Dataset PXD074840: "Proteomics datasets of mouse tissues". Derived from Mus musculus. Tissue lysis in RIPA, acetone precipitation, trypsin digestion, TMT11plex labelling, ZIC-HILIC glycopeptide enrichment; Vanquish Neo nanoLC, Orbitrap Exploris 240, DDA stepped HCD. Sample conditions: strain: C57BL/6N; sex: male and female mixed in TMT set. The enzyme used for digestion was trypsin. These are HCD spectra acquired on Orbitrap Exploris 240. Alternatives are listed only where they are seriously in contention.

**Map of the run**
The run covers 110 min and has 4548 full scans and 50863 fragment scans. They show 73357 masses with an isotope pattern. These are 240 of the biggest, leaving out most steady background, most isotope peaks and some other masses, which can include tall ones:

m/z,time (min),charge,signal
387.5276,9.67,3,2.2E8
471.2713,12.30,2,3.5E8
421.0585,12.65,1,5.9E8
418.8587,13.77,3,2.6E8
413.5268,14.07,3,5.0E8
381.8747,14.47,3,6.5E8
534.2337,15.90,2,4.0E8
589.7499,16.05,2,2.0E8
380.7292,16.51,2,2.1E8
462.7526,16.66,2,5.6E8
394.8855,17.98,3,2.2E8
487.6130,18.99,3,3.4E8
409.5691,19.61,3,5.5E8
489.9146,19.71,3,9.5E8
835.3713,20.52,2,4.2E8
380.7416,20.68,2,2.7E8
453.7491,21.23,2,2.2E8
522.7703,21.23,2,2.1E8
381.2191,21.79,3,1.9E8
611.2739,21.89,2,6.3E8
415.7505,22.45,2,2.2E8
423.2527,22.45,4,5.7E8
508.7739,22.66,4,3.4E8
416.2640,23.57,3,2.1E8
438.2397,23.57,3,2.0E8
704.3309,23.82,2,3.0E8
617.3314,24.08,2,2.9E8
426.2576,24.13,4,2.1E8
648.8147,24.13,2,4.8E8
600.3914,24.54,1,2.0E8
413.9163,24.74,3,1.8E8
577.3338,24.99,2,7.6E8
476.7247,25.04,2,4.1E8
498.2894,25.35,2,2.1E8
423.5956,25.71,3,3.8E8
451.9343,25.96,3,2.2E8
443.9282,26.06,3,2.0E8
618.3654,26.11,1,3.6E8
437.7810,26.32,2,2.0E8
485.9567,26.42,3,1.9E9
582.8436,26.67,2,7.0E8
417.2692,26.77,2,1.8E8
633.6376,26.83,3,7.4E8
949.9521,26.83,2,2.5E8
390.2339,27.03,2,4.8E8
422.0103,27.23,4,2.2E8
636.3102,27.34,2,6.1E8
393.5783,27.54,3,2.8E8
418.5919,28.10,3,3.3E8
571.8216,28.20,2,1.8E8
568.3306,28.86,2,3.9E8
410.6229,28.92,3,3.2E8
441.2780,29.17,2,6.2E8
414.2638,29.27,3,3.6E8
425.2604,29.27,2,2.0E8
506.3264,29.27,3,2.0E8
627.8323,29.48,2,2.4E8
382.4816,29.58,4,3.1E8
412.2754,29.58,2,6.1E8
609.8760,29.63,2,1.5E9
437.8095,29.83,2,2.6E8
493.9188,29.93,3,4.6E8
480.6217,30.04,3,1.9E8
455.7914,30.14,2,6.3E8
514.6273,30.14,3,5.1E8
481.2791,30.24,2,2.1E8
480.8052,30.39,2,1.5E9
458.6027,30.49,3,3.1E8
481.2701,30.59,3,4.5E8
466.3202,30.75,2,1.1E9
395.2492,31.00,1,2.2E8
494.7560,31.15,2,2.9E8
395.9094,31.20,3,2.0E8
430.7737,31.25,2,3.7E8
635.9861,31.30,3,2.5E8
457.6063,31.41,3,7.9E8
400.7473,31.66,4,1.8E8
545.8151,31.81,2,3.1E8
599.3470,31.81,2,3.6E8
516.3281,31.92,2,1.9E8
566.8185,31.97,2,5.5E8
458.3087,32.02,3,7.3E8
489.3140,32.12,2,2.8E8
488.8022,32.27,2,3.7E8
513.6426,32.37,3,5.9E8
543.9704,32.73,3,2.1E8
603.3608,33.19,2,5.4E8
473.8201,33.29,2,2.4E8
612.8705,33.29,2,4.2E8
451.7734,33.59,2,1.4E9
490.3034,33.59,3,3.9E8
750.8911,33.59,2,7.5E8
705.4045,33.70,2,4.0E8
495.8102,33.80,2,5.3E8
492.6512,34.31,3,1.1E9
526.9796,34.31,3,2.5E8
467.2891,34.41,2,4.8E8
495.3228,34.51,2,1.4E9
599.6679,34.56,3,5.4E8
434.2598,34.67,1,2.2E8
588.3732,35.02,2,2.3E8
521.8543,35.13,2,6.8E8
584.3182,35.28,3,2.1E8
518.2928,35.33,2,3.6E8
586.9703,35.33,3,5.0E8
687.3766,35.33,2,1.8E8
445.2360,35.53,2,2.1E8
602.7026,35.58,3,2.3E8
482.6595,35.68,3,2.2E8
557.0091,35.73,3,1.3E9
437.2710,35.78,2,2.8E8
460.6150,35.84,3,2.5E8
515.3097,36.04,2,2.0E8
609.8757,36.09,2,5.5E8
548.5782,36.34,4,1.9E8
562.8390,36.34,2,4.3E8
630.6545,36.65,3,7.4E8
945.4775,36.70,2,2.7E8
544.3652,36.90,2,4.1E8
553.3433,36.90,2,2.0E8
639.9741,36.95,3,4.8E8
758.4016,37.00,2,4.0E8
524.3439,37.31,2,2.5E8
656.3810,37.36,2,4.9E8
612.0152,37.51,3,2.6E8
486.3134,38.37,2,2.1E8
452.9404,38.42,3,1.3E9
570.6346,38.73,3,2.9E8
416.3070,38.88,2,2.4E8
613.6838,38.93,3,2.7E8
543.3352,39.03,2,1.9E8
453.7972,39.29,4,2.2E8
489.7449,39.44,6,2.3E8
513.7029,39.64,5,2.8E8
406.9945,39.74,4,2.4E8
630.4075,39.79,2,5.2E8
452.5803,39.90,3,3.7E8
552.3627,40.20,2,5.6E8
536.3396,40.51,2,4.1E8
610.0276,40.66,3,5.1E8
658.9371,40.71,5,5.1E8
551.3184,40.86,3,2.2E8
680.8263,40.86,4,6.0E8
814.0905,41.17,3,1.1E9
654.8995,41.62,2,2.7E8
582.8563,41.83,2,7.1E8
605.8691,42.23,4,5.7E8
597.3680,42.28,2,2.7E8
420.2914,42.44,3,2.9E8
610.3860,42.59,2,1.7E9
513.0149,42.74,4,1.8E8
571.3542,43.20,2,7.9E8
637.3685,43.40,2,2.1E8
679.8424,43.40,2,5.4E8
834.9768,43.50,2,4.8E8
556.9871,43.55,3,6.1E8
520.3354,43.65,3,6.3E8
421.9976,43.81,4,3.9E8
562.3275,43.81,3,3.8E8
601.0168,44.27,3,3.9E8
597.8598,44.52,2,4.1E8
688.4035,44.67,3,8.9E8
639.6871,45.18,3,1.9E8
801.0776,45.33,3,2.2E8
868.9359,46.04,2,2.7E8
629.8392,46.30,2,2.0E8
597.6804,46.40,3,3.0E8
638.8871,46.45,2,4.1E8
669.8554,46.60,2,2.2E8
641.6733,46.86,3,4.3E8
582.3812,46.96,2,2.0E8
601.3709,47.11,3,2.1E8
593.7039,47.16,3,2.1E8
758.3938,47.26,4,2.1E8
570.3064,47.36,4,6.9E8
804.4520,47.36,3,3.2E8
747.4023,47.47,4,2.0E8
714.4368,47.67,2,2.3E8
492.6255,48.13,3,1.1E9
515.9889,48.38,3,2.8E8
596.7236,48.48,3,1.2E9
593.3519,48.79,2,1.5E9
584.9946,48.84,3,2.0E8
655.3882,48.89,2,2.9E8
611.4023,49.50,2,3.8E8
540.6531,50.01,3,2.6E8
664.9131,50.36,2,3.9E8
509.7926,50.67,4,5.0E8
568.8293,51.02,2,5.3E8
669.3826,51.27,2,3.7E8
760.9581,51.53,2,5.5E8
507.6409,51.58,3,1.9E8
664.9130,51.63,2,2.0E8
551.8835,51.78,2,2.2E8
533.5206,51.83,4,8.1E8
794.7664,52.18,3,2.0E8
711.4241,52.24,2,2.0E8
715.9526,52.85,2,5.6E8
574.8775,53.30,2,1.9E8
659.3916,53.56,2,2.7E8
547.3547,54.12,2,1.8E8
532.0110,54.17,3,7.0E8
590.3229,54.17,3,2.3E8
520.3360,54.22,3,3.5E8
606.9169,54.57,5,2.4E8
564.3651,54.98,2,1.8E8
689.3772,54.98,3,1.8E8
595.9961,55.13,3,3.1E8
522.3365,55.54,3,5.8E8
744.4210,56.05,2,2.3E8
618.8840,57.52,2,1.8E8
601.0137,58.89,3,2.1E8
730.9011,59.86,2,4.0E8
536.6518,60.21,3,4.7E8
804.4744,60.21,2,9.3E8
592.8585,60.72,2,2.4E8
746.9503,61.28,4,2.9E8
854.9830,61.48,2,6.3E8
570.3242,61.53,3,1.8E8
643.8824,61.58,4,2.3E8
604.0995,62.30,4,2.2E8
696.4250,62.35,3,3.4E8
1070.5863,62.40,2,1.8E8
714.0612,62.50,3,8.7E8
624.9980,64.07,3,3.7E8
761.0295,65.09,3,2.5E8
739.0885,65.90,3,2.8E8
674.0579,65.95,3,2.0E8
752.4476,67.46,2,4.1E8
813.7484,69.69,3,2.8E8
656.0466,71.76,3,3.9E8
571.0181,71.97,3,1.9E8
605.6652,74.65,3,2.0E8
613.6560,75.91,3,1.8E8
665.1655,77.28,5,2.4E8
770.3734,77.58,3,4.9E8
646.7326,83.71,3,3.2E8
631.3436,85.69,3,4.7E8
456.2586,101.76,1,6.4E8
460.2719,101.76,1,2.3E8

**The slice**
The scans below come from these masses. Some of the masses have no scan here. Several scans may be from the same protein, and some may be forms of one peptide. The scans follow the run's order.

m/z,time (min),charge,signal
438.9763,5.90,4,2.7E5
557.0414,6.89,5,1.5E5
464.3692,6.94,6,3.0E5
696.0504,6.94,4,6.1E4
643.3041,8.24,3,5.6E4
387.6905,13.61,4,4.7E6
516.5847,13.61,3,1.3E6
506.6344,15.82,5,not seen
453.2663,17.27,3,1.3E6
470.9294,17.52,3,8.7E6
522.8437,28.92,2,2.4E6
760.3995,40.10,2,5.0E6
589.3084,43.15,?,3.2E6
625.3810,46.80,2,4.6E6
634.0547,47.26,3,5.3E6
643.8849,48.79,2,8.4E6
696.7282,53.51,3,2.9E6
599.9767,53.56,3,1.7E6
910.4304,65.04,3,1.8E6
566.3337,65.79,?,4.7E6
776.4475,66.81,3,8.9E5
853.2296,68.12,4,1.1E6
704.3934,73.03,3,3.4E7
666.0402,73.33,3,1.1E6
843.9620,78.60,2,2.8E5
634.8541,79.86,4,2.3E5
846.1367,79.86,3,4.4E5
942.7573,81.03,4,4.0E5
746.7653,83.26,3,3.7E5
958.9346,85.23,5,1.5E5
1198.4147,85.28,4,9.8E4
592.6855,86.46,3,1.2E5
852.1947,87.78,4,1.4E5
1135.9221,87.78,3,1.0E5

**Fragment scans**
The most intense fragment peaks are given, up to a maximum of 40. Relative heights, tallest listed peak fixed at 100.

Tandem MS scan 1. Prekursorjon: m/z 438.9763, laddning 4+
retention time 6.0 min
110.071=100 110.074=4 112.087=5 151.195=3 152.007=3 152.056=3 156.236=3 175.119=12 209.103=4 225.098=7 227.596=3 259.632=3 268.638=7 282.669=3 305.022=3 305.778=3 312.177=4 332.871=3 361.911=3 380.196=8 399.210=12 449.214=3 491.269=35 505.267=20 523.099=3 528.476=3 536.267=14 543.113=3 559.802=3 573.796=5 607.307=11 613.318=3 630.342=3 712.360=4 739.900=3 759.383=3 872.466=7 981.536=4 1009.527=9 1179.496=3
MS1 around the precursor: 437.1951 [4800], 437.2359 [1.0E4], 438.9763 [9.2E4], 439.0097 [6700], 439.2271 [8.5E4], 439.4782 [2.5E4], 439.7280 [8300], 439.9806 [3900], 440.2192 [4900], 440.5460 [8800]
Annotated peaks: {"110.071": "imm H", "112.087": "imm R-NH3", "175.119": "y1", "209.103": "HA internal", "225.098": "HS internal", "259.632": "y4-H2O++", "268.638": "y4++", "312.177": "y2", "380.196": "b4++", "399.210": "y3", "505.267": "b6++", "536.267": "y4", "573.796": "b7++", "607.307": "y5", "613.318": "b3-NH3", "630.342": "b3", "712.360": "b10-H2O++", "759.383": "b4", "872.466": "b5", "981.536": "a6", "1009.527": "b6"}
Hits: {"[TMT6plex]-ERDELHHAHSHR": 0.99}

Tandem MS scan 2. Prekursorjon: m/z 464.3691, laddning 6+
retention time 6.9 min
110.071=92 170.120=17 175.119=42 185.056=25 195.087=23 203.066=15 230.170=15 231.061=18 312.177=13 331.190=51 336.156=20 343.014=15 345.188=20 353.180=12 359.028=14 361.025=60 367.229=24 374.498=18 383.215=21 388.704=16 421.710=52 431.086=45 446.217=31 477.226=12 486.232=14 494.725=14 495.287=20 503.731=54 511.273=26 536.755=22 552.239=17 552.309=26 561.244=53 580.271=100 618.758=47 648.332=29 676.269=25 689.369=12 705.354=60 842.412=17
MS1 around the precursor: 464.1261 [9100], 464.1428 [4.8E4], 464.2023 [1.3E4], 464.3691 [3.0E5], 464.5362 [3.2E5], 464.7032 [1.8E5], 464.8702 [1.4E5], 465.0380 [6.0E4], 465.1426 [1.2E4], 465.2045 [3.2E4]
Annotated peaks: {"110.071": "imm H", "175.119": "y1", "185.056": "SD-H2O internal", "195.087": "GH internal", "203.066": "SD internal", "230.170": "intact tag", "231.061": "DD internal", "312.177": "y2", "336.156": "b7+++", "345.188": "b4++", "353.180": "y6++", "367.229": "b1", "374.498": "b8+++", "383.215": "y3", "388.704": "b5++", "421.710": "y7++", "446.217": "b6++", "477.226": "y8-H2O++", "486.232": "y8++", "494.725": "b7-H2O++", "495.287": "b2", "503.731": "b7++", "511.273": "y4", "536.755": "y9++", "552.239": "b8-H2O++", "552.309": "b3", "561.244": "b8++", "580.271": "y10++", "618.758": "b9++", "648.332": "y5", "676.269": "b10++", "689.369": "b4", "705.354": "y6", "842.412": "y7"}
Hits: {"[TMT6plex]-HQGHSDDDDDDGVSTEHGHQAHR": 0.99}

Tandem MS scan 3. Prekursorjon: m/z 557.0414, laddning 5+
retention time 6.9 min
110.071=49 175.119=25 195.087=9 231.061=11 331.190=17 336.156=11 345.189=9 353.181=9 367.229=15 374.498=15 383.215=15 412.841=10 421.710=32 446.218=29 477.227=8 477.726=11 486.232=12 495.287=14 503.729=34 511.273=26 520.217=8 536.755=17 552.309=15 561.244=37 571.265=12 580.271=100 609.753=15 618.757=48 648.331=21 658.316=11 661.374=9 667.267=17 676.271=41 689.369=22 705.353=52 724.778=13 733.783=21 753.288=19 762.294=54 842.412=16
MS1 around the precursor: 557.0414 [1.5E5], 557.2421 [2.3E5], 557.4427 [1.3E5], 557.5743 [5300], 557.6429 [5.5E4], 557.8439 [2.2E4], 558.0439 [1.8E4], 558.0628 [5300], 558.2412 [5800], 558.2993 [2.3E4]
Same neutral mass as scan 2, at another charge and at about the same time. Recurring here: that scan's y5, y6, y6++, y7, y7++, y8++, y9++ and y10++.
Annotated peaks: {"110.071": "imm H", "175.119": "y1", "195.087": "GH internal", "231.061": "DD internal", "336.156": "b7+++", "345.189": "b4++", "353.181": "y6++", "367.229": "b1", "374.498": "b8+++", "383.215": "y3", "412.841": "b9+++", "421.710": "y7++", "446.218": "b6++", "477.227": "y8-H2O++", "486.232": "y8++", "495.287": "b2", "503.729": "b7++", "511.273": "y4", "536.755": "y9++", "552.309": "b3", "561.244": "b8++", "571.265": "y10-H2O++", "580.271": "y10++", "609.753": "b9-H2O++", "618.757": "b9++", "648.331": "y5", "658.316": "y12++", "661.374": "a4", "667.267": "b10-H2O++", "676.271": "b10++", "689.369": "b4", "705.353": "y6", "724.778": "b11-H2O++", "733.783": "b11++", "753.288": "b12-H2O++", "762.294": "b12++", "842.412": "y7"}
Hits: {"[TMT6plex]-HQGHSDDDDDDGVSTEHGHQAHR": 0.99}

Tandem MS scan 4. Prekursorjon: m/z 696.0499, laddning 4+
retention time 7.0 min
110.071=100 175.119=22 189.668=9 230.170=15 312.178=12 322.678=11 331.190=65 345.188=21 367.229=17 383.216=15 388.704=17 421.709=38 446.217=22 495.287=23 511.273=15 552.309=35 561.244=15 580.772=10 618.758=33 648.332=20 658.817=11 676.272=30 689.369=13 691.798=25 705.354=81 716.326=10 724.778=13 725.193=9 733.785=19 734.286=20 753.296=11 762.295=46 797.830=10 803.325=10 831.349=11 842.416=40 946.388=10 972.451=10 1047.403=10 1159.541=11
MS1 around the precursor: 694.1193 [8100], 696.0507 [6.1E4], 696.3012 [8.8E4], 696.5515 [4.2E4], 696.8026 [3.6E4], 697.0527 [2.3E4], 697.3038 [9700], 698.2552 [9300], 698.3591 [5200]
The same neutral mass as scan 3, at another charge and at about the same time. Shared peaks include scan 3's b12++, y1, y3, y4, y5, y6, y7 and y7++.
Annotated peaks: {"110.071": "imm H", "175.119": "y1", "230.170": "intact tag", "312.178": "y2", "345.188": "b4++", "367.229": "b1", "383.216": "y3", "388.704": "b5++", "421.709": "y7++", "446.217": "b6++", "495.287": "b2", "511.273": "y4", "552.309": "b3", "561.244": "b8++", "618.758": "b9++", "648.332": "y5", "676.272": "b10++", "689.369": "b4", "691.798": "parent-NH3++++", "705.354": "y6", "724.778": "b11-H2O++", "733.785": "b11++", "734.286": "b11++ isotope", "753.296": "b12-H2O++", "762.295": "b12++", "842.416": "y7", "1159.541": "y10"}
Hits: {"[TMT6plex]-HQGHSDDDDDDGVSTEHGHQAHR": 0.99}

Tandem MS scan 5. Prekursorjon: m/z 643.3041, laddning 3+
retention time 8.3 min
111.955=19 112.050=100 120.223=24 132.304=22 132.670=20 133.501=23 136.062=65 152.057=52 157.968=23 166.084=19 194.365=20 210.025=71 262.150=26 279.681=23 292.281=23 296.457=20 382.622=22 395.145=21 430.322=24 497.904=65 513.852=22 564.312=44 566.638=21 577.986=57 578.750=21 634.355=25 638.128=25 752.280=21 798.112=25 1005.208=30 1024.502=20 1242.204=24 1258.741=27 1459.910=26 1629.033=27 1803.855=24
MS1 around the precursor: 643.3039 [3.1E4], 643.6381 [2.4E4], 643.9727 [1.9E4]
Annotated peaks: none
Hits: unassigned

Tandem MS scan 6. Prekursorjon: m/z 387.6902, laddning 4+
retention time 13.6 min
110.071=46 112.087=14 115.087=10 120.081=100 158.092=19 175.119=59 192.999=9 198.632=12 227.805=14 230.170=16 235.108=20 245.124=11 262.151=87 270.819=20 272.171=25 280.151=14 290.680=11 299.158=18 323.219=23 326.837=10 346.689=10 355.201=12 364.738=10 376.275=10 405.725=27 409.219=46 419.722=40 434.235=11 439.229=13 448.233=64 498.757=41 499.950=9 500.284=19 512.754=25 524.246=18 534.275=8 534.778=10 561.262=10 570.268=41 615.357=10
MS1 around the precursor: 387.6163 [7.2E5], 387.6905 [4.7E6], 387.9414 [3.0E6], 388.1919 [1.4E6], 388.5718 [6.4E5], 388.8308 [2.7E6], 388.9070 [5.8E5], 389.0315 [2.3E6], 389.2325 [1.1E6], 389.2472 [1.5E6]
Annotated peaks: {"110.071": "imm H", "112.087": "imm R-NH3", "120.081": "imm F", "158.092": "y1-NH3", "175.119": "y1", "230.170": "intact tag", "235.108": "FS internal", "245.124": "y2-NH3", "262.151": "y2", "280.151": "b5+++", "290.680": "b3++", "299.158": "b6+++", "346.689": "b4-NH3++", "355.201": "b4++", "409.219": "y3", "419.722": "b5++", "439.229": "b6-H2O++", "448.233": "b6++", "512.754": "b7++", "524.246": "y4", "561.262": "b8-H2O++", "570.268": "b8++"}
Hits: {"[TMT6plex]-GHREEGEDFSR": 0.99}

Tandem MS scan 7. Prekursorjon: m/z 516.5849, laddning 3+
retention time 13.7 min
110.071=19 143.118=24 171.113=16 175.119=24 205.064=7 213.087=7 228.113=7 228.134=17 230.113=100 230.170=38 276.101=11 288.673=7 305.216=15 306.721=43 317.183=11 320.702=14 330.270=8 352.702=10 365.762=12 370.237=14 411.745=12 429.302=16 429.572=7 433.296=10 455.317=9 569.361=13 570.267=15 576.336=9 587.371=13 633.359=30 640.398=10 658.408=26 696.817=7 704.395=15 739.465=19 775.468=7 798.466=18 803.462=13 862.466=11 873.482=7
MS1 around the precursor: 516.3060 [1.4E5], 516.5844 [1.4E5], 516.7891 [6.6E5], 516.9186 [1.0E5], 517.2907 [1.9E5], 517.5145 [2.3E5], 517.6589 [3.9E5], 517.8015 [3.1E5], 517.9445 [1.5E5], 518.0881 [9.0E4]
Annotated peaks: {"110.071": "imm H", "175.119": "y1", "230.170": "intact tag", "570.267": "b8++"}
Hits: {"[TMT6plex]-GHREEGEDFSR": 0.60, "none of these": 0.40}

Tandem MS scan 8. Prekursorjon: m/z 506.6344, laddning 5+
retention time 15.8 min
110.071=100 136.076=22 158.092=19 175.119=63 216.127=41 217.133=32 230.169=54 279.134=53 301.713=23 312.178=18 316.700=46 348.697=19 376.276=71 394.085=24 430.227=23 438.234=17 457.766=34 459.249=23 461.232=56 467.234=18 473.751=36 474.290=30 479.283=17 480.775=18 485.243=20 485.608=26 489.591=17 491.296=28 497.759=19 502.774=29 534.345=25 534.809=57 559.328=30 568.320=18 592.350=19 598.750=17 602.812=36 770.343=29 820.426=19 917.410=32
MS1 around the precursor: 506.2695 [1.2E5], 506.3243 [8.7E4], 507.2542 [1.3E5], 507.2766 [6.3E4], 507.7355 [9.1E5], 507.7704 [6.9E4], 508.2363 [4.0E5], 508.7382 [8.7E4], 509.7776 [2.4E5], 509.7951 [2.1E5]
Annotated peaks: {"110.071": "imm H", "158.092": "y1-NH3", "175.119": "y1", "230.169": "intact tag", "480.775": "b4++", "598.750": "y10++", "602.812": "b6++"}
Hits: {"[TMT6plex]-K[TMT6plex]EEDEDESDEDDHHVSR": 0.90}

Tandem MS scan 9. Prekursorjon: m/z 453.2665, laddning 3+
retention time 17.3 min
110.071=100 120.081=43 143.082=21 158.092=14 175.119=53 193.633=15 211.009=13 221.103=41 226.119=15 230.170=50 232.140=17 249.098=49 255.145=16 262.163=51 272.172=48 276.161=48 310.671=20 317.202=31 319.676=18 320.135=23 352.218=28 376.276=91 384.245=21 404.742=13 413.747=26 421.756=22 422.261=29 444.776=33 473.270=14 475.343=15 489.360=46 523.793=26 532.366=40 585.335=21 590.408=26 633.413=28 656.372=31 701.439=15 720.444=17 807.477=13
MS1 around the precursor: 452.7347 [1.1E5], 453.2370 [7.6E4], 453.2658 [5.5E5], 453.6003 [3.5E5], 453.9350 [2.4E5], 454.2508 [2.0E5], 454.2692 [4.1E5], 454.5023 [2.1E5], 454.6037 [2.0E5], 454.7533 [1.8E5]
Annotated peaks: {"110.071": "imm H", "230.170": "intact tag", "276.161": "b3++", "310.671": "b4-H2O++", "317.202": "b1", "319.676": "b4++", "376.276": "y1", "475.343": "y2", "532.366": "y3", "633.413": "y4", "720.444": "y5", "807.477": "y6"}
Hits: {"[TMT6plex]-SPHSSTGVK[TMT6plex]": 0.99}

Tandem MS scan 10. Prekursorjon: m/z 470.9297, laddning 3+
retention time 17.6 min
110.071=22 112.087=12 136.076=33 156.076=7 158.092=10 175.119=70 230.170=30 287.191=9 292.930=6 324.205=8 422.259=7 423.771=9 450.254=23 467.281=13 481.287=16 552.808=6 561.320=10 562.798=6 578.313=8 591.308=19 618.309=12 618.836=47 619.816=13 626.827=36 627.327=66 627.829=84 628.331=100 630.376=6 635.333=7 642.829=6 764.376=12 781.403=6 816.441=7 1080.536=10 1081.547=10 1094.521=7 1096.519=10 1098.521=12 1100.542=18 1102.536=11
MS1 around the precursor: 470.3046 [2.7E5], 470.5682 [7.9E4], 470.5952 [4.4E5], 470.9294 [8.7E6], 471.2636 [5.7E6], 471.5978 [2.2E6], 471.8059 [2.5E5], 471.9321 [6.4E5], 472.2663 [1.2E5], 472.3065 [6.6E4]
Annotated peaks: {"112.087": "imm R-NH3", "136.076": "imm Y", "158.092": "y1-NH3", "175.119": "y1", "230.170": "intact tag", "287.191": "b1", "324.205": "y3++", "422.259": "a2", "450.254": "b2", "552.808": "b6-NH3++", "561.320": "b6++", "562.798": "y7++", "578.313": "b3", "618.309": "b4-NH3", "618.836": "b7++", "630.376": "y3-NH3", "635.333": "b4", "764.376": "b5", "816.441": "y5-NH3"}
Hits: {"[TMT6plex]-GYQGEK[TMT6plex]DR": 0.99}

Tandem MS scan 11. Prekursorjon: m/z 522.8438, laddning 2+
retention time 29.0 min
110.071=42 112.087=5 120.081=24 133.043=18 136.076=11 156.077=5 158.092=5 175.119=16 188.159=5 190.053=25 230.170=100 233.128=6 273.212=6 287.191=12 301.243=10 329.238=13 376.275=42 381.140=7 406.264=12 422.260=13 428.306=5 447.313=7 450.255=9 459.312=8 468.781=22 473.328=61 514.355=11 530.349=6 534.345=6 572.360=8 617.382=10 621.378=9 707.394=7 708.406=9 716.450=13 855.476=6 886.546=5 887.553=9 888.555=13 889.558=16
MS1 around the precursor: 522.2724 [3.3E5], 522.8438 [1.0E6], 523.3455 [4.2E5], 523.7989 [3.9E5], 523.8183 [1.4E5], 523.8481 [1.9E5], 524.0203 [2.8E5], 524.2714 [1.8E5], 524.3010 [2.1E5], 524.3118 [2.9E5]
Annotated peaks: {"112.087": "imm R-NH3", "158.092": "y1-NH3", "175.119": "y1", "230.170": "intact tag", "301.243": "a1", "329.238": "b1", "428.306": "b2", "617.382": "y5", "716.450": "y6"}
Hits: {"[TMT6plex]-VVIVVMR": 0.40, "[TMT6plex]-VVLVVMR": 0.40, "none of these": 0.20}

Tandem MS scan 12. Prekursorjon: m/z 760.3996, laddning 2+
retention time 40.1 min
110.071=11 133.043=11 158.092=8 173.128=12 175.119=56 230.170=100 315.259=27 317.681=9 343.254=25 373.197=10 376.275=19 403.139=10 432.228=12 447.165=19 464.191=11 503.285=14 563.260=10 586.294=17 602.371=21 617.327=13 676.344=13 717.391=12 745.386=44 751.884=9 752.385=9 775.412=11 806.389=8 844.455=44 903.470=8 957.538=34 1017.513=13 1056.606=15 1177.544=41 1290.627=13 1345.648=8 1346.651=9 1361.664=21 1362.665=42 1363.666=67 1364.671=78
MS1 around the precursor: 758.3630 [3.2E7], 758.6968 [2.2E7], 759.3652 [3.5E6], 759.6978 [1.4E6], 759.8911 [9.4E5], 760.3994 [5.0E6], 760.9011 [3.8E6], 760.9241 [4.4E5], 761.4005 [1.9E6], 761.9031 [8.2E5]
Annotated peaks: {"133.043": "imm C(cam)", "158.092": "y1-NH3", "175.119": "y1", "230.170": "intact tag", "315.259": "a1", "343.254": "b1", "403.139": "C[Carbamidomethyl]NQ internal", "447.165": "y3-NH3", "464.191": "y3", "503.285": "b2", "563.260": "y4", "617.327": "b3", "676.344": "y5", "717.391": "a4", "745.386": "b4", "751.884": "parent-NH3++", "752.385": "parent-NH3++ isotope", "775.412": "y6", "844.455": "b5", "903.470": "y7", "957.538": "b6", "1017.513": "y8", "1056.606": "b7", "1177.544": "y9"}
Hits: {"[TMT6plex]-IC[Carbamidomethyl]NQVLVC[Carbamidomethyl]ER": 0.99}

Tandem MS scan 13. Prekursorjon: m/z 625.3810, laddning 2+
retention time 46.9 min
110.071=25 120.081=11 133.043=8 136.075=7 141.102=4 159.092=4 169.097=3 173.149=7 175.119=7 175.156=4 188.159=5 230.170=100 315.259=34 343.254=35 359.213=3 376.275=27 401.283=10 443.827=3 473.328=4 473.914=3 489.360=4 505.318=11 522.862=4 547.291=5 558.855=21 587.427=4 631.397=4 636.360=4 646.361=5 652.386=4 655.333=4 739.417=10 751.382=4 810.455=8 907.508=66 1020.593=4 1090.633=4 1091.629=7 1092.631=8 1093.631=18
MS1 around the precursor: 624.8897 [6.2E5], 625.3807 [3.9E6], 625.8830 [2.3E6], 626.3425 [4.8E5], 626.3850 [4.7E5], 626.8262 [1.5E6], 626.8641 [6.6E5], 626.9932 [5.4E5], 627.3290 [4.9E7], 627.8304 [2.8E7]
Annotated peaks: {"120.081": "imm F", "141.102": "PA-CO internal", "169.097": "PA internal", "230.170": "intact tag", "315.259": "a1", "343.254": "b1", "376.275": "y1", "505.318": "y2", "652.386": "y3", "739.417": "y4", "810.455": "y5", "907.508": "y6"}
Hits: {"[TMT6plex]-IPASFEK[TMT6plex]": 0.99}

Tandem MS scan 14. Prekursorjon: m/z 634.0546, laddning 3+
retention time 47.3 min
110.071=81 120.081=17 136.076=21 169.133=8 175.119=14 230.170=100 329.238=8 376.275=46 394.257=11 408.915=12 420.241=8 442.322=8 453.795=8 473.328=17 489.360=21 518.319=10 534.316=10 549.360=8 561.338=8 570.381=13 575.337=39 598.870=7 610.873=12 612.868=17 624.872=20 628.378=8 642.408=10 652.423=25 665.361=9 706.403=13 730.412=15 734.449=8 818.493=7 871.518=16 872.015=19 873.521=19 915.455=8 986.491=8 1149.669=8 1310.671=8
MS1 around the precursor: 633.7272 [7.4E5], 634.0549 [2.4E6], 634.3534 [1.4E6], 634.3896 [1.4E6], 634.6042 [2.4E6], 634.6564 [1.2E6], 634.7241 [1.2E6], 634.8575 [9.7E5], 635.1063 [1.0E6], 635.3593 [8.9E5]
Annotated peaks: {"120.081": "imm F", "136.076": "imm Y", "230.170": "intact tag", "376.275": "y1", "394.257": "b3++", "489.360": "y2", "518.319": "b5++", "575.337": "b6++", "624.872": "b7++", "628.378": "parent-NH3+++", "652.423": "y3", "706.403": "b8++", "1149.669": "b6"}
Hits: {"[TMT6plex]-AK[TMT6plex]EFTNVYIK[TMT6plex]": 0.99}

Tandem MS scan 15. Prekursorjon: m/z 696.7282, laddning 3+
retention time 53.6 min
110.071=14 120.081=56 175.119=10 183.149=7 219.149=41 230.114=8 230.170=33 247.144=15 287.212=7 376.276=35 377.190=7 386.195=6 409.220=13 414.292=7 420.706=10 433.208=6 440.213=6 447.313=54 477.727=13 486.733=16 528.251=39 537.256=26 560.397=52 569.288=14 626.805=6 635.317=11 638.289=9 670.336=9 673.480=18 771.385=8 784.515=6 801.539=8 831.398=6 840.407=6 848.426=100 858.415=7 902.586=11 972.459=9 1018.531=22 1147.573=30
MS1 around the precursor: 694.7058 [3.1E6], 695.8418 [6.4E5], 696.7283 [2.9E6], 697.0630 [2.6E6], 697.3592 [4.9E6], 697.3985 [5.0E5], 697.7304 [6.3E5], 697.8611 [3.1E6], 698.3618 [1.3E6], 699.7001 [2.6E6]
Annotated peaks: {"110.071": "imm H", "230.114": "TQ internal", "230.170": "intact tag", "376.276": "y1", "377.190": "b5-H2O++", "386.195": "b5++", "420.706": "b6-H2O++", "447.313": "y2", "477.727": "b7-H2O++", "486.733": "b7++", "528.251": "b8-H2O++", "537.256": "b8++", "560.397": "y3", "569.288": "b3", "635.317": "b10-H2O++", "670.336": "b4", "673.480": "y4", "771.385": "b5", "784.515": "y5-NH3", "801.539": "y5", "840.407": "b6-H2O", "858.415": "b6", "902.586": "y6", "972.459": "b7"}
Hits: {"[TMT6plex]-SHDTTSNTLTQLLAK[TMT6plex]": 0.99}

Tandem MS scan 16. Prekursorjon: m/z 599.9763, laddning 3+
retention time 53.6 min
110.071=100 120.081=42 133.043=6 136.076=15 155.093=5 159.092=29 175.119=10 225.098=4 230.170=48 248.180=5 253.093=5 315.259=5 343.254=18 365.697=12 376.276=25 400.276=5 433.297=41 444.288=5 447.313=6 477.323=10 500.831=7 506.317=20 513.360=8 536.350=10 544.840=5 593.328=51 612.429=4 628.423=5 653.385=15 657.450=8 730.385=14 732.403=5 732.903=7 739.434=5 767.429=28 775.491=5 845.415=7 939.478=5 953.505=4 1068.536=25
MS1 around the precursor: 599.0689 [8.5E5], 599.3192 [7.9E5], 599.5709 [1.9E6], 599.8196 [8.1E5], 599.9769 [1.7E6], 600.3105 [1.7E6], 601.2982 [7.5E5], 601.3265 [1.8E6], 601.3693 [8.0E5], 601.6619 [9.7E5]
Annotated peaks: {"110.071": "imm H", "120.081": "imm F", "133.043": "imm C(cam)", "136.076": "imm Y", "159.092": "imm W", "225.098": "DH-CO internal", "230.170": "intact tag", "253.093": "DH internal", "315.259": "a1", "343.254": "b1", "365.697": "y4++", "376.276": "y1", "433.297": "y2", "506.317": "b2", "593.328": "y3", "653.385": "b3", "730.385": "y4", "739.434": "a4", "767.429": "b4", "845.415": "y5", "953.505": "b5", "1068.536": "b6"}
Hits: {"[TMT6plex]-LYFNWDHC[Carbamidomethyl]GK[TMT6plex]": 0.99}

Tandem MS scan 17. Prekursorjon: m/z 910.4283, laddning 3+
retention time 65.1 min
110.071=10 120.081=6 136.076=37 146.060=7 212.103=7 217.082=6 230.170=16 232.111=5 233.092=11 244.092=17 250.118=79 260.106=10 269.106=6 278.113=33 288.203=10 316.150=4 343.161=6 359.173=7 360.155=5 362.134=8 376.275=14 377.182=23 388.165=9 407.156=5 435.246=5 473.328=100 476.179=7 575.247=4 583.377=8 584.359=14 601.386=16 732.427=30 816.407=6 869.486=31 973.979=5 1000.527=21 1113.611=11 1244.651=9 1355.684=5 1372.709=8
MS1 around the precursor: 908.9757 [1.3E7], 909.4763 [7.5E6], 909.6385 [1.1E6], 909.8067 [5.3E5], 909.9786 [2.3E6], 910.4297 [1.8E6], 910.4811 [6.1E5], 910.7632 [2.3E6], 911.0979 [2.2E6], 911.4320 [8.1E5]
Annotated peaks: {"110.071": "imm H", "136.076": "imm Y", "217.082": "SE internal", "230.170": "intact tag", "244.092": "DQ internal", "250.118": "a2", "260.106": "b2-H2O", "269.106": "MH internal", "278.113": "b2", "316.150": "SEV internal", "343.161": "VDQ internal", "359.173": "b3-H2O", "360.155": "b3-NH3", "376.275": "y1", "377.182": "b3", "388.165": "C[Carbamidomethyl]VQ internal", "407.156": "DQY internal", "435.246": "y5++", "473.328": "y2", "476.179": "SEVC[Carbamidomethyl] internal", "583.377": "y3-H2O", "584.359": "y3-NH3", "601.386": "y3", "732.427": "y4", "816.407": "y11++", "869.486": "y5", "973.979": "y14++", "1000.527": "y6", "1113.611": "y7", "1244.651": "y8", "1355.684": "y9-NH3", "1372.709": "y9"}
Hits: {"NYVDQYSEVC[Carbamidomethyl]VQMLMHMQPK[TMT6plex]": 0.99}

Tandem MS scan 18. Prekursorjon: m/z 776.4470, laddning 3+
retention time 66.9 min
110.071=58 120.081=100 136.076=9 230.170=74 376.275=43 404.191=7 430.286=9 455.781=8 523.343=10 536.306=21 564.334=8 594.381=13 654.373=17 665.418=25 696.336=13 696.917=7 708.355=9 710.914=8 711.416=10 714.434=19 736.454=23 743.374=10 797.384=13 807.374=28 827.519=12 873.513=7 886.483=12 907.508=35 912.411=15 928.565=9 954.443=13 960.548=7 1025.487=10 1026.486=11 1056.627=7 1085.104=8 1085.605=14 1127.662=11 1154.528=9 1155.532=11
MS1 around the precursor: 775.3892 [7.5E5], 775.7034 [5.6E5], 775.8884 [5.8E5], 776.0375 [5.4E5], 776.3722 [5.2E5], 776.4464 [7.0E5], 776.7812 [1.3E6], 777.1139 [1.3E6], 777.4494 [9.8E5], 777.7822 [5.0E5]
Annotated peaks: {"120.081": "imm F", "136.076": "imm Y", "230.170": "intact tag", "376.275": "y1", "654.373": "b6++", "708.355": "b3", "710.914": "b7++", "711.416": "b7++ isotope", "907.508": "y6"}
Hits: {"[TMT6plex]-WYEIEK[TMT6plex]IPASFEK[TMT6plex]": 0.90}
Probable co-eluting peptide: [TMT6plex]-TVM[Oxidation]DDFAQFLDTC[Carbamidomethyl]C[Carbamidomethyl]K[TMT6plex] (3+), giving b2 430.286, y2 536.306, y3 696.336, y4 797.384, b5 807.374, y5 912.411, b6 954.443

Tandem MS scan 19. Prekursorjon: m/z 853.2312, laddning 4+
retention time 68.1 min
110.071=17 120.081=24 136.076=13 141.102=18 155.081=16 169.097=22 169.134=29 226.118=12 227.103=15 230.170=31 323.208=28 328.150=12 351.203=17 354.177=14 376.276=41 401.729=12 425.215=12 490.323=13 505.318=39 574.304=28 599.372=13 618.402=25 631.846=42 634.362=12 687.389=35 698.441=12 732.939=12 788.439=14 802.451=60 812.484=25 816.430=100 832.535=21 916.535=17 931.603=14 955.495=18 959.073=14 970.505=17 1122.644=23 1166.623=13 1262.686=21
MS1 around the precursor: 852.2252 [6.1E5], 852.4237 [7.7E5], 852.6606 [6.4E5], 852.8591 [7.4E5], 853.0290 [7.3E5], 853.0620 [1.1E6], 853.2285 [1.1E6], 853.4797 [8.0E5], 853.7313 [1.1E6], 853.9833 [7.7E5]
Annotated peaks: {"110.071": "imm H", "141.102": "PA-CO internal", "155.081": "PG internal", "169.097": "PA internal", "226.118": "PAG internal", "227.103": "EP internal", "230.170": "intact tag", "328.150": "PET internal", "351.203": "PGPV internal", "376.276": "y1", "505.318": "y2", "574.304": "b4", "618.402": "y3", "687.389": "b5", "788.439": "a6", "816.430": "b6", "832.535": "y5", "931.603": "y6", "959.073": "y17++", "970.505": "b8", "1122.644": "y20++", "1166.623": "b10"}
Hits: {"[TMT6plex]-GESALEPGPVPETPAGGPVHAVTVVTLLEK[TMT6plex]": 0.90}

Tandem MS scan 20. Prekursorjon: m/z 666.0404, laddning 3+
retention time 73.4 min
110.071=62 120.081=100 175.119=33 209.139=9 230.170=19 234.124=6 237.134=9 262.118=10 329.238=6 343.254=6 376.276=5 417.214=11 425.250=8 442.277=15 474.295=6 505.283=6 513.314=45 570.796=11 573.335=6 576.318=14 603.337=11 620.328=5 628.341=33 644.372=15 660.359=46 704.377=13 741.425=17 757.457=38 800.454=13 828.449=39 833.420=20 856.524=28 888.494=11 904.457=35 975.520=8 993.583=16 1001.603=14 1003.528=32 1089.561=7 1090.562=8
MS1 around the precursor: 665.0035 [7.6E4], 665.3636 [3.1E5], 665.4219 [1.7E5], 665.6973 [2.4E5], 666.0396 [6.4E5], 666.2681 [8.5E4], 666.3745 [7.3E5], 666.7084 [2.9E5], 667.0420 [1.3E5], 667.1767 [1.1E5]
Annotated peaks: {"110.071": "imm H", "175.119": "y1", "209.139": "VH-CO internal", "230.170": "intact tag", "237.134": "VH internal", "505.283": "b3", "570.796": "b9++", "573.335": "y5", "576.318": "b4", "620.328": "b10++", "644.372": "y6", "660.359": "parent-NH3+++", "704.377": "b5", "757.457": "y7", "833.420": "b6", "856.524": "y8", "904.457": "b7", "993.583": "y9", "1003.528": "b8"}
Hits: {"[TMT6plex]-SSTAQEAVHVIAGLLDR": 0.99}

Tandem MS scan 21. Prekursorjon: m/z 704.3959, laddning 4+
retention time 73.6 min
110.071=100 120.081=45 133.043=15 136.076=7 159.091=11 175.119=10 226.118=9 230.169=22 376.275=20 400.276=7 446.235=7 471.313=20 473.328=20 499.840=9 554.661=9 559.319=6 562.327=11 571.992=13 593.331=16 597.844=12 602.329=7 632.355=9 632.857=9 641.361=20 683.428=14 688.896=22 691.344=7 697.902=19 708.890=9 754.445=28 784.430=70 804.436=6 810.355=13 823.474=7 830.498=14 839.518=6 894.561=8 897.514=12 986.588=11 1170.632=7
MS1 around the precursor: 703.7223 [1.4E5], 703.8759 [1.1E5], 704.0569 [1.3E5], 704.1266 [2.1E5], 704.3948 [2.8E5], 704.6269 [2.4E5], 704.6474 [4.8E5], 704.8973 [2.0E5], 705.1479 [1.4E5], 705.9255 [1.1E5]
Annotated peaks: {"110.071": "imm H", "120.081": "imm F", "133.043": "imm C(cam)", "175.119": "y1", "226.118": "PQ internal", "230.169": "intact tag", "400.276": "b2", "446.235": "y4", "471.313": "b3", "559.319": "y5", "562.327": "b9++", "597.844": "b10++", "602.329": "b15+++", "632.355": "b11-H2O++", "632.857": "b11-H2O++ isotope", "641.361": "b11++", "688.896": "b12-H2O++", "697.902": "b12++", "754.445": "b13++", "784.430": "y7", "839.518": "b7", "897.514": "y8", "986.588": "b8", "1170.632": "y10"}
Hits: {"[TMT6plex]-LGAPLGTFHASLLHC[Carbamidomethyl]LLPQLSSPR": 0.99}

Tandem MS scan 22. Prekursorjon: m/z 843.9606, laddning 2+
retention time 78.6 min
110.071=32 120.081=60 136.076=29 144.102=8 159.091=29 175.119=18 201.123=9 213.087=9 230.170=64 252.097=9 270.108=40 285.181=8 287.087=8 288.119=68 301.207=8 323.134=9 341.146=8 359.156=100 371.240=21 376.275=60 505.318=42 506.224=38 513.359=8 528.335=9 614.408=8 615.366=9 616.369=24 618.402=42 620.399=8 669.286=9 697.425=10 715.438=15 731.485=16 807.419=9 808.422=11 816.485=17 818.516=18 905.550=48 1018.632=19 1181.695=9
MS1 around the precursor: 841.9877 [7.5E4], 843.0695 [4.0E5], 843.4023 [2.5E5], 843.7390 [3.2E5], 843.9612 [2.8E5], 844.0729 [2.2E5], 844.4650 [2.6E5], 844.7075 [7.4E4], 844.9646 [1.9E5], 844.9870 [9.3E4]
Annotated peaks: {"120.081": "imm F", "136.076": "imm Y", "201.123": "IS internal", "213.087": "b2-H2O", "230.170": "intact tag", "270.108": "b3-H2O", "288.119": "b3", "341.146": "b4-H2O", "359.156": "b4", "376.275": "y1", "505.318": "y2", "506.224": "b5", "618.402": "y3", "669.286": "b6", "731.485": "y4", "818.516": "y5", "905.550": "y6", "1018.632": "y7", "1181.695": "y8"}
Hits: {"[Acetyl]-STGAFYISSLLEK[TMT6plex]": 0.99}

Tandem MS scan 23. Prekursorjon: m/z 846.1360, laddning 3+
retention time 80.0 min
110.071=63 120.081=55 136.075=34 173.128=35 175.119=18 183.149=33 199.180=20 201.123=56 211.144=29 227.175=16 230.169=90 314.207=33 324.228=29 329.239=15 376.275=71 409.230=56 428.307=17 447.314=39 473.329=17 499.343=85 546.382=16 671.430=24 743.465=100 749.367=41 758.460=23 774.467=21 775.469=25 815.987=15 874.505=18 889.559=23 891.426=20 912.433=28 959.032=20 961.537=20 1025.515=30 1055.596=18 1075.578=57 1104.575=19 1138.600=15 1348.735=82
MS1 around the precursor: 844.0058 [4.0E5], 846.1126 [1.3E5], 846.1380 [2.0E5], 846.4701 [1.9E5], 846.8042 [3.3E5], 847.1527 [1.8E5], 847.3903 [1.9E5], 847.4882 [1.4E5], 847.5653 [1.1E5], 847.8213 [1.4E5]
Annotated peaks: {"110.071": "imm H", "120.081": "imm F", "136.075": "imm Y", "175.119": "y1", "183.149": "IP-CO internal", "199.180": "LL-CO internal", "211.144": "IP internal", "227.175": "LL internal", "230.169": "intact tag", "324.228": "IPL internal", "329.239": "b1", "409.230": "y3", "428.307": "b2", "499.343": "b3", "743.465": "b5", "749.367": "y6", "874.505": "b6", "912.433": "y7", "961.537": "b7", "1025.515": "y8", "1075.578": "b8", "1104.575": "y19++", "1138.600": "y9", "1348.735": "y11"}
Hits: {"[TMT6plex]-VVAPFMSNIPLLLYPQDHPR": 0.99}

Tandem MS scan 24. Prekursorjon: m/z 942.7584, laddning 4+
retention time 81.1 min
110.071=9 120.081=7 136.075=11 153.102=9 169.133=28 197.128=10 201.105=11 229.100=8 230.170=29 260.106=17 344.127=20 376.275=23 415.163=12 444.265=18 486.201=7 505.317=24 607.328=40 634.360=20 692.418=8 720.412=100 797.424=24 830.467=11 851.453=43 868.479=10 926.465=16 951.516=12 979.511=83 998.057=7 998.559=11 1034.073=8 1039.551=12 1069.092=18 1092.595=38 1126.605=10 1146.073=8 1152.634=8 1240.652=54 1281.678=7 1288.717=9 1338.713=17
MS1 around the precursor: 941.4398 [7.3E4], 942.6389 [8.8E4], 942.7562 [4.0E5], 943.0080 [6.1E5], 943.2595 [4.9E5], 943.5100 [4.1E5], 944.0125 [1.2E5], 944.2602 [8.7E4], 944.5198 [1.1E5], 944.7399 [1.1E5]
Annotated peaks: {"136.075": "imm Y", "169.133": "PV-CO internal", "197.128": "PV internal", "201.105": "PM-CO internal", "229.100": "PM internal", "230.170": "intact tag", "260.106": "MQ internal", "344.127": "PMD internal", "376.275": "y1", "415.163": "PMDA internal", "444.265": "b2", "486.201": "PMDAA internal", "505.317": "y2", "607.328": "b3", "634.360": "y3", "692.418": "a4", "720.412": "b4", "797.424": "y4", "851.453": "b5", "926.465": "y5", "951.516": "a6", "979.511": "b6", "998.057": "y12++", "998.559": "y12++ isotope", "1039.551": "y6", "1069.092": "y14++", "1092.595": "b7", "1126.605": "y15++", "1152.634": "y7", "1240.652": "y17++", "1281.678": "y8", "1288.717": "b9", "1338.713": "y19++"}
Hits: {"[TMT6plex]-VDYIMQLPVPMDAALNK[TMT6plex]EELLEYEEK[TMT6plex]": 0.99}

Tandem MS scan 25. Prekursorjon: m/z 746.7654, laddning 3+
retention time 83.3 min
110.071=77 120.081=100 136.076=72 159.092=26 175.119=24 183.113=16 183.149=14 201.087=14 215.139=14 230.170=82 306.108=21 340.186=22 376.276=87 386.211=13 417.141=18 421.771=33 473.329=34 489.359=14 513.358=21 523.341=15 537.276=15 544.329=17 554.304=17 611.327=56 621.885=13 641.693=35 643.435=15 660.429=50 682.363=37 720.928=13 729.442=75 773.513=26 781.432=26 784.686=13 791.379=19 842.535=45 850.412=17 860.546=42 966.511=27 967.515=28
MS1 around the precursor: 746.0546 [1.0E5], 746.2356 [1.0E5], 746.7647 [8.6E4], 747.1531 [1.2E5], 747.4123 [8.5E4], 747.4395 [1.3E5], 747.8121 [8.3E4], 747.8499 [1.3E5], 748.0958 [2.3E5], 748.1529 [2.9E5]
Annotated peaks: {"120.081": "imm F", "175.119": "y1", "230.170": "intact tag", "513.358": "b3", "537.276": "y5-NH3", "554.304": "y5", "611.327": "y6", "660.429": "b4", "682.363": "y7", "773.513": "b5", "781.432": "y8", "842.535": "b6-H2O", "860.546": "b6", "966.511": "y10", "967.515": "y10 isotope"}
Hits: {"[TMT6plex]-VLAFLSLAEVGQVAGPGPQR": 0.99}

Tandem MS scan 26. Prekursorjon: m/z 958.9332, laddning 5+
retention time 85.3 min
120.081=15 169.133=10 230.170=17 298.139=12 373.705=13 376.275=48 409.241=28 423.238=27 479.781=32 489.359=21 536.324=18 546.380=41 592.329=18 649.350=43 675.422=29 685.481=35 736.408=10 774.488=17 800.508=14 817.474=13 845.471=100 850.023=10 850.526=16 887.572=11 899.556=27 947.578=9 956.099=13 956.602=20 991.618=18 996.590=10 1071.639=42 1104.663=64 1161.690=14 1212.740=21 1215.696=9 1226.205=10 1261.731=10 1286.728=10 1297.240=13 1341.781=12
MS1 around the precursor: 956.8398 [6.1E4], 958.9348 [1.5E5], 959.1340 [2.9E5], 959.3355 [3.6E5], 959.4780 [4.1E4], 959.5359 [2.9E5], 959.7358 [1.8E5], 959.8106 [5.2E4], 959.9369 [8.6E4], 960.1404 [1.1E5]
Annotated peaks: {"120.081": "imm F", "230.170": "intact tag", "298.139": "PEA internal", "376.275": "y1", "489.359": "y2", "546.380": "y3", "592.329": "b3", "649.350": "b4", "675.422": "y4", "774.488": "y5", "817.474": "a6", "845.471": "b6", "850.023": "y11++", "850.526": "y11++ isotope", "887.572": "y6", "899.556": "y12++", "947.578": "y13-NH3++", "956.099": "y13++", "956.602": "y13++ isotope", "991.618": "y14++", "1071.639": "b8", "1104.663": "y16++", "1161.690": "y17++", "1212.740": "y9", "1215.696": "b10", "1226.205": "y18++", "1261.731": "y19++", "1286.728": "b11", "1297.240": "y20++", "1341.781": "y10"}
Hits: {"[TMT6plex]-SFQGPVLIGSAQGGVNIEDVAAENPEAIVK[TMT6plex]EPIDIVEGIK[TMT6plex]": 0.99}

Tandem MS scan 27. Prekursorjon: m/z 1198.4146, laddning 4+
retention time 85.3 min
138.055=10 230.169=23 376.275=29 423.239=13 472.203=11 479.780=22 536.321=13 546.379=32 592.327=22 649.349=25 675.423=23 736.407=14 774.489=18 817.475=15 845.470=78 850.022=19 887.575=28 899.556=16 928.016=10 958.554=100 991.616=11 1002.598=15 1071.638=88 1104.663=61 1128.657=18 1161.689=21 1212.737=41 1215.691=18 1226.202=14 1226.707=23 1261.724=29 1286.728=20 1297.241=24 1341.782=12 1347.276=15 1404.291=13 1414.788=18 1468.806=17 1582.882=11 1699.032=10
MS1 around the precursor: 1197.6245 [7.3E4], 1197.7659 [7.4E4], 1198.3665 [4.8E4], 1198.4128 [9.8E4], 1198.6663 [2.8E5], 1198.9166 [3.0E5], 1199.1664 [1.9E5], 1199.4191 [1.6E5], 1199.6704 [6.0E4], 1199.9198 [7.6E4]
Same neutral mass as scan 26, at another charge and at about the same time. Recurring here: that scan's y11++, y12++, y14++, y16++, y17++, y18++, y19++ and y20++.
Annotated peaks: {"230.169": "intact tag", "376.275": "y1", "472.203": "NIED internal", "546.379": "y3", "592.327": "b3", "649.349": "b4", "675.423": "y4", "774.489": "y5", "817.475": "a6", "845.470": "b6", "850.022": "y11++", "887.575": "y6", "899.556": "y12++", "958.554": "b7", "991.616": "y14++", "1002.598": "y7", "1071.638": "b8", "1104.663": "y16++", "1128.657": "b9", "1161.689": "y17++", "1212.737": "y9", "1215.691": "b10", "1226.202": "y18++", "1226.707": "y18++ isotope", "1261.724": "y19++", "1286.728": "b11", "1297.241": "y20++", "1341.782": "y10", "1404.291": "y22++", "1414.788": "b12", "1468.806": "y23++", "1699.032": "y11"}
Hits: {"[TMT6plex]-SFQGPVLIGSAQGGVNIEDVAAENPEAIVK[TMT6plex]EPIDIVEGIK[TMT6plex]": 0.99}

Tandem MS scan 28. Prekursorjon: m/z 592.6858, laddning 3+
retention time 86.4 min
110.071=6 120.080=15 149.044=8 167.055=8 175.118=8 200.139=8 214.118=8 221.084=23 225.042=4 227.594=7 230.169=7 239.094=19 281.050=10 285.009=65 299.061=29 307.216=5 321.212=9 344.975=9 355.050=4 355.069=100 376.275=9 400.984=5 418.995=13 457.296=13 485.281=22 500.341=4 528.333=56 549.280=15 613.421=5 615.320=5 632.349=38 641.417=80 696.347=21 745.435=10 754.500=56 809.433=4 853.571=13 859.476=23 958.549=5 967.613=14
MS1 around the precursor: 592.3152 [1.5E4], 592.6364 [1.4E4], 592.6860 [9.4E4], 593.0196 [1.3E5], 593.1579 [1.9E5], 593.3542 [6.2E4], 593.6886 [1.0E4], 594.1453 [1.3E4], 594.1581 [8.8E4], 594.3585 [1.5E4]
Annotated peaks: {"120.080": "imm F", "175.118": "y1", "230.169": "intact tag", "457.296": "b2", "485.281": "y5-CH4SO", "500.341": "a3", "528.333": "b3", "549.280": "y5", "613.421": "a4", "632.349": "y6-CH4SO", "641.417": "b4", "696.347": "y6", "745.435": "y7-CH4SO", "754.500": "b5", "809.433": "y7", "853.571": "b6", "859.476": "y8-CH4SO", "958.549": "y9-CH4SO", "967.613": "b7"}
Hits: {"[TMT6plex]-VQAILVNIFGGIM[Oxidation]R": 0.99}

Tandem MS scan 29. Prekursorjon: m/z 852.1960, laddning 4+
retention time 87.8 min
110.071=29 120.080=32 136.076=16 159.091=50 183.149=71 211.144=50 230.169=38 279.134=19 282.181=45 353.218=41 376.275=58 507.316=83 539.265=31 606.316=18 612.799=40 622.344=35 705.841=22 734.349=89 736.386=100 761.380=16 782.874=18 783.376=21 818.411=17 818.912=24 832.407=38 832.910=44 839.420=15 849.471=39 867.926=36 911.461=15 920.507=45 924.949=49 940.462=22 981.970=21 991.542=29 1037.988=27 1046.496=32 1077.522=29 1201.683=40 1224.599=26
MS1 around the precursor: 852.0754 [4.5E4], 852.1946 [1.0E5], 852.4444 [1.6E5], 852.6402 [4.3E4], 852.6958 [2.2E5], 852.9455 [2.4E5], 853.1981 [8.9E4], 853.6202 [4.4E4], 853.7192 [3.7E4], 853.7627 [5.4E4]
Annotated peaks: {"110.071": "imm H", "120.080": "imm F", "136.076": "imm Y", "159.091": "imm W", "183.149": "LP-CO internal", "211.144": "LP internal", "230.169": "intact tag", "282.181": "PIA internal", "353.218": "PIAA internal", "376.275": "y1", "507.316": "y2", "539.265": "b7++", "612.799": "b8++", "622.344": "y3", "705.841": "b9++", "734.349": "b10++", "736.386": "y4", "782.874": "b11++", "783.376": "b11++ isotope", "832.407": "b12++", "832.910": "b12++ isotope", "839.420": "b5", "849.471": "y5", "867.926": "b13++", "920.507": "y6", "924.949": "b14++", "940.462": "b6", "991.542": "y7", "1037.988": "b16-NH3++", "1046.496": "b16++", "1077.522": "b7", "1201.683": "y9", "1224.599": "b8"}
Hits: {"[TMT6plex]-DYLMSTHFWGPVANWGLPIAAINDMK[TMT6plex]": 0.99}

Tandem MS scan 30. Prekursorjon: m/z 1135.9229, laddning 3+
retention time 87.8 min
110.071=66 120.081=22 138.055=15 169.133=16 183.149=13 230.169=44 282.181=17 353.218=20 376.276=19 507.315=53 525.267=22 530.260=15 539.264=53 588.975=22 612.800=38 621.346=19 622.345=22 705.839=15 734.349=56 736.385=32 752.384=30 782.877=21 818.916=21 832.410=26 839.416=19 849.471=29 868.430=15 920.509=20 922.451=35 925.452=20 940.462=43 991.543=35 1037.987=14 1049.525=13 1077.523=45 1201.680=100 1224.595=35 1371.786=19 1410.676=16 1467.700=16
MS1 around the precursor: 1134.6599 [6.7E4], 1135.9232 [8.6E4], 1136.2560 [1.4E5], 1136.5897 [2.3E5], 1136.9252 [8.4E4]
The same neutral mass as scan 29, at another charge and at about the same time. Recurring here: scan 29's y1, y2, y3, y4, y5, y6, y7 and y9.
Annotated peaks: {"110.071": "imm H", "120.081": "imm F", "230.169": "intact tag", "282.181": "PIA internal", "353.218": "PIAA internal", "376.276": "y1", "507.315": "y2", "530.260": "b7-H2O++", "539.264": "b7++", "612.800": "b8++", "621.346": "b3", "622.345": "y3", "705.839": "b9++", "734.349": "b10++", "736.385": "y4", "752.384": "b4", "782.877": "b11++", "832.410": "b12++", "839.416": "b5", "849.471": "y5", "920.509": "y6", "922.451": "b6-H2O", "940.462": "b6", "991.543": "y7", "1037.987": "b16-NH3++", "1049.525": "a7", "1077.523": "b7", "1201.680": "y9", "1224.595": "b8", "1371.786": "y11", "1410.676": "b9", "1467.700": "b10"}
Hits: {"[TMT6plex]-DYLMSTHFWGPVANWGLPIAAINDMK[TMT6plex]": 0.99}

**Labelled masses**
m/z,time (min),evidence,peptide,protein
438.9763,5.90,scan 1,[TMT6plex]-ERDELHHAHSHR,Hrc
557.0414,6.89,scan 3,[TMT6plex]-HQGHSDDDDDDGVSTEHGHQAHR,Hrc
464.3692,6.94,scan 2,[TMT6plex]-HQGHSDDDDDDGVSTEHGHQAHR,Hrc
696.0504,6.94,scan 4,[TMT6plex]-HQGHSDDDDDDGVSTEHGHQAHR,Hrc
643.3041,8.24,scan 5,unassigned,-
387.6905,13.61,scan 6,[TMT6plex]-GHREEGEDFSR,Hrc
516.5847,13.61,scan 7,[TMT6plex]-GHREEGEDFSR (uncertain),"Hrc, if the peptide is right"
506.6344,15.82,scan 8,[TMT6plex]-K[TMT6plex]EEDEDESDEDDHHVSR,Hrc
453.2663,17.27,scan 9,[TMT6plex]-SPHSSTGVK[TMT6plex],Cand2
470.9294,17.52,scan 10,[TMT6plex]-GYQGEK[TMT6plex]DR,Hrc
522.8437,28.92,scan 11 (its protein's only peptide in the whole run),[TMT6plex]-VVIVVMR (I or L uncertain),Srgap3 (or a close relative) (rests on one peptide)
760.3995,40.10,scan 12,[TMT6plex]-IC[Carbamidomethyl]NQVLVC[Carbamidomethyl]ER,Sucla2
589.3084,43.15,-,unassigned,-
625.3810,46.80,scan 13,[TMT6plex]-IPASFEK[TMT6plex],Apod
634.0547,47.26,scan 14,[TMT6plex]-AK[TMT6plex]EFTNVYIK[TMT6plex],Pabpc1
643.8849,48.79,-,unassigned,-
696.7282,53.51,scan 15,[TMT6plex]-SHDTTSNTLTQLLAK[TMT6plex],Cavin3
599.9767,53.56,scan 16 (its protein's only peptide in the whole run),[TMT6plex]-LYFNWDHC[Carbamidomethyl]GK[TMT6plex],Folr2 (rests on one peptide)
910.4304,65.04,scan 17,NYVDQYSEVC[Carbamidomethyl]VQMLMHMQPK[TMT6plex],a variant or close relative of Psap
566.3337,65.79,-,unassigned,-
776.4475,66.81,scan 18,[TMT6plex]-WYEIEK[TMT6plex]IPASFEK[TMT6plex],Apod
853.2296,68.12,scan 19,[TMT6plex]-GESALEPGPVPETPAGGPVHAVTVVTLLEK[TMT6plex],Cavin3
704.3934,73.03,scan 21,[TMT6plex]-LGAPLGTFHASLLHC[Carbamidomethyl]LLPQLSSPR,Cand2
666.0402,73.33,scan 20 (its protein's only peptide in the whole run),[TMT6plex]-SSTAQEAVHVIAGLLDR,Scrn2 (rests on one peptide)
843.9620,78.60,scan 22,[Acetyl]-STGAFYISSLLEK[TMT6plex],Cand2
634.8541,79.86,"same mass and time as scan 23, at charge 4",[TMT6plex]-VVAPFMSNIPLLLYPQDHPR,Psap
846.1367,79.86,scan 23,[TMT6plex]-VVAPFMSNIPLLLYPQDHPR,Psap
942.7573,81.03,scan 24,[TMT6plex]-VDYIMQLPVPMDAALNK[TMT6plex]EELLEYEEK[TMT6plex],Usp5
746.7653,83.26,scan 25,[TMT6plex]-VLAFLSLAEVGQVAGPGPQR,Cand2
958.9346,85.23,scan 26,[TMT6plex]-SFQGPVLIGSAQGGVNIEDVAAENPEAIVK[TMT6plex]EPIDIVEGIK[TMT6plex],Sucla2
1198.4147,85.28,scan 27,[TMT6plex]-SFQGPVLIGSAQGGVNIEDVAAENPEAIVK[TMT6plex]EPIDIVEGIK[TMT6plex],Sucla2
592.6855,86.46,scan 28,[TMT6plex]-VQAILVNIFGGIM[Oxidation]R,Sucla2
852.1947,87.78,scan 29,[TMT6plex]-DYLMSTHFWGPVANWGLPIAAINDMK[TMT6plex],Mpc1
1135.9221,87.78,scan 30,[TMT6plex]-DYLMSTHFWGPVANWGLPIAAINDMK[TMT6plex],Mpc1

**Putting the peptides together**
- Scans 1, 2, 3, 4, 6, 8 and 10: 5 peptides of Histidine rich calcium binding protein (Hrc, G5E8J6). These scans cover residues 64-82, 203-237 and 317-333 of its 738 residues. Scan 7 may belong here too.
- Scans 9, 21, 22 and 25: 4 peptides of Cullin-associated NEDD8-dissociated protein 2 (Cand2, Q6ZQ73). These scans cover residues 2-14, 165-188 and 831-859 of its 1235 residues.
- Scans 12, 26, 27 and 28: 3 peptides of Succinate--CoA ligase [ADP-forming] subunit beta, mitochondrial (Sucla2, Q9Z2I9). These scans cover residues 151-160, 176-215 and 370-383 of its 463 residues.
- Scans 13 and 18: 2 peptides of Apolipoprotein D (Apod, P51910). These scans cover residues 46-58 of its 189 residues.
- Scans 15 and 19: 2 peptides of Caveolae-associated protein 3 (Cavin3, Q91VJ2). These scans cover residues 2-31 and 70-84 of its 260 residues.
- Scans 17 and 23: 2 peptides of Prosaposin (Psap, Q61207) or of its close relatives.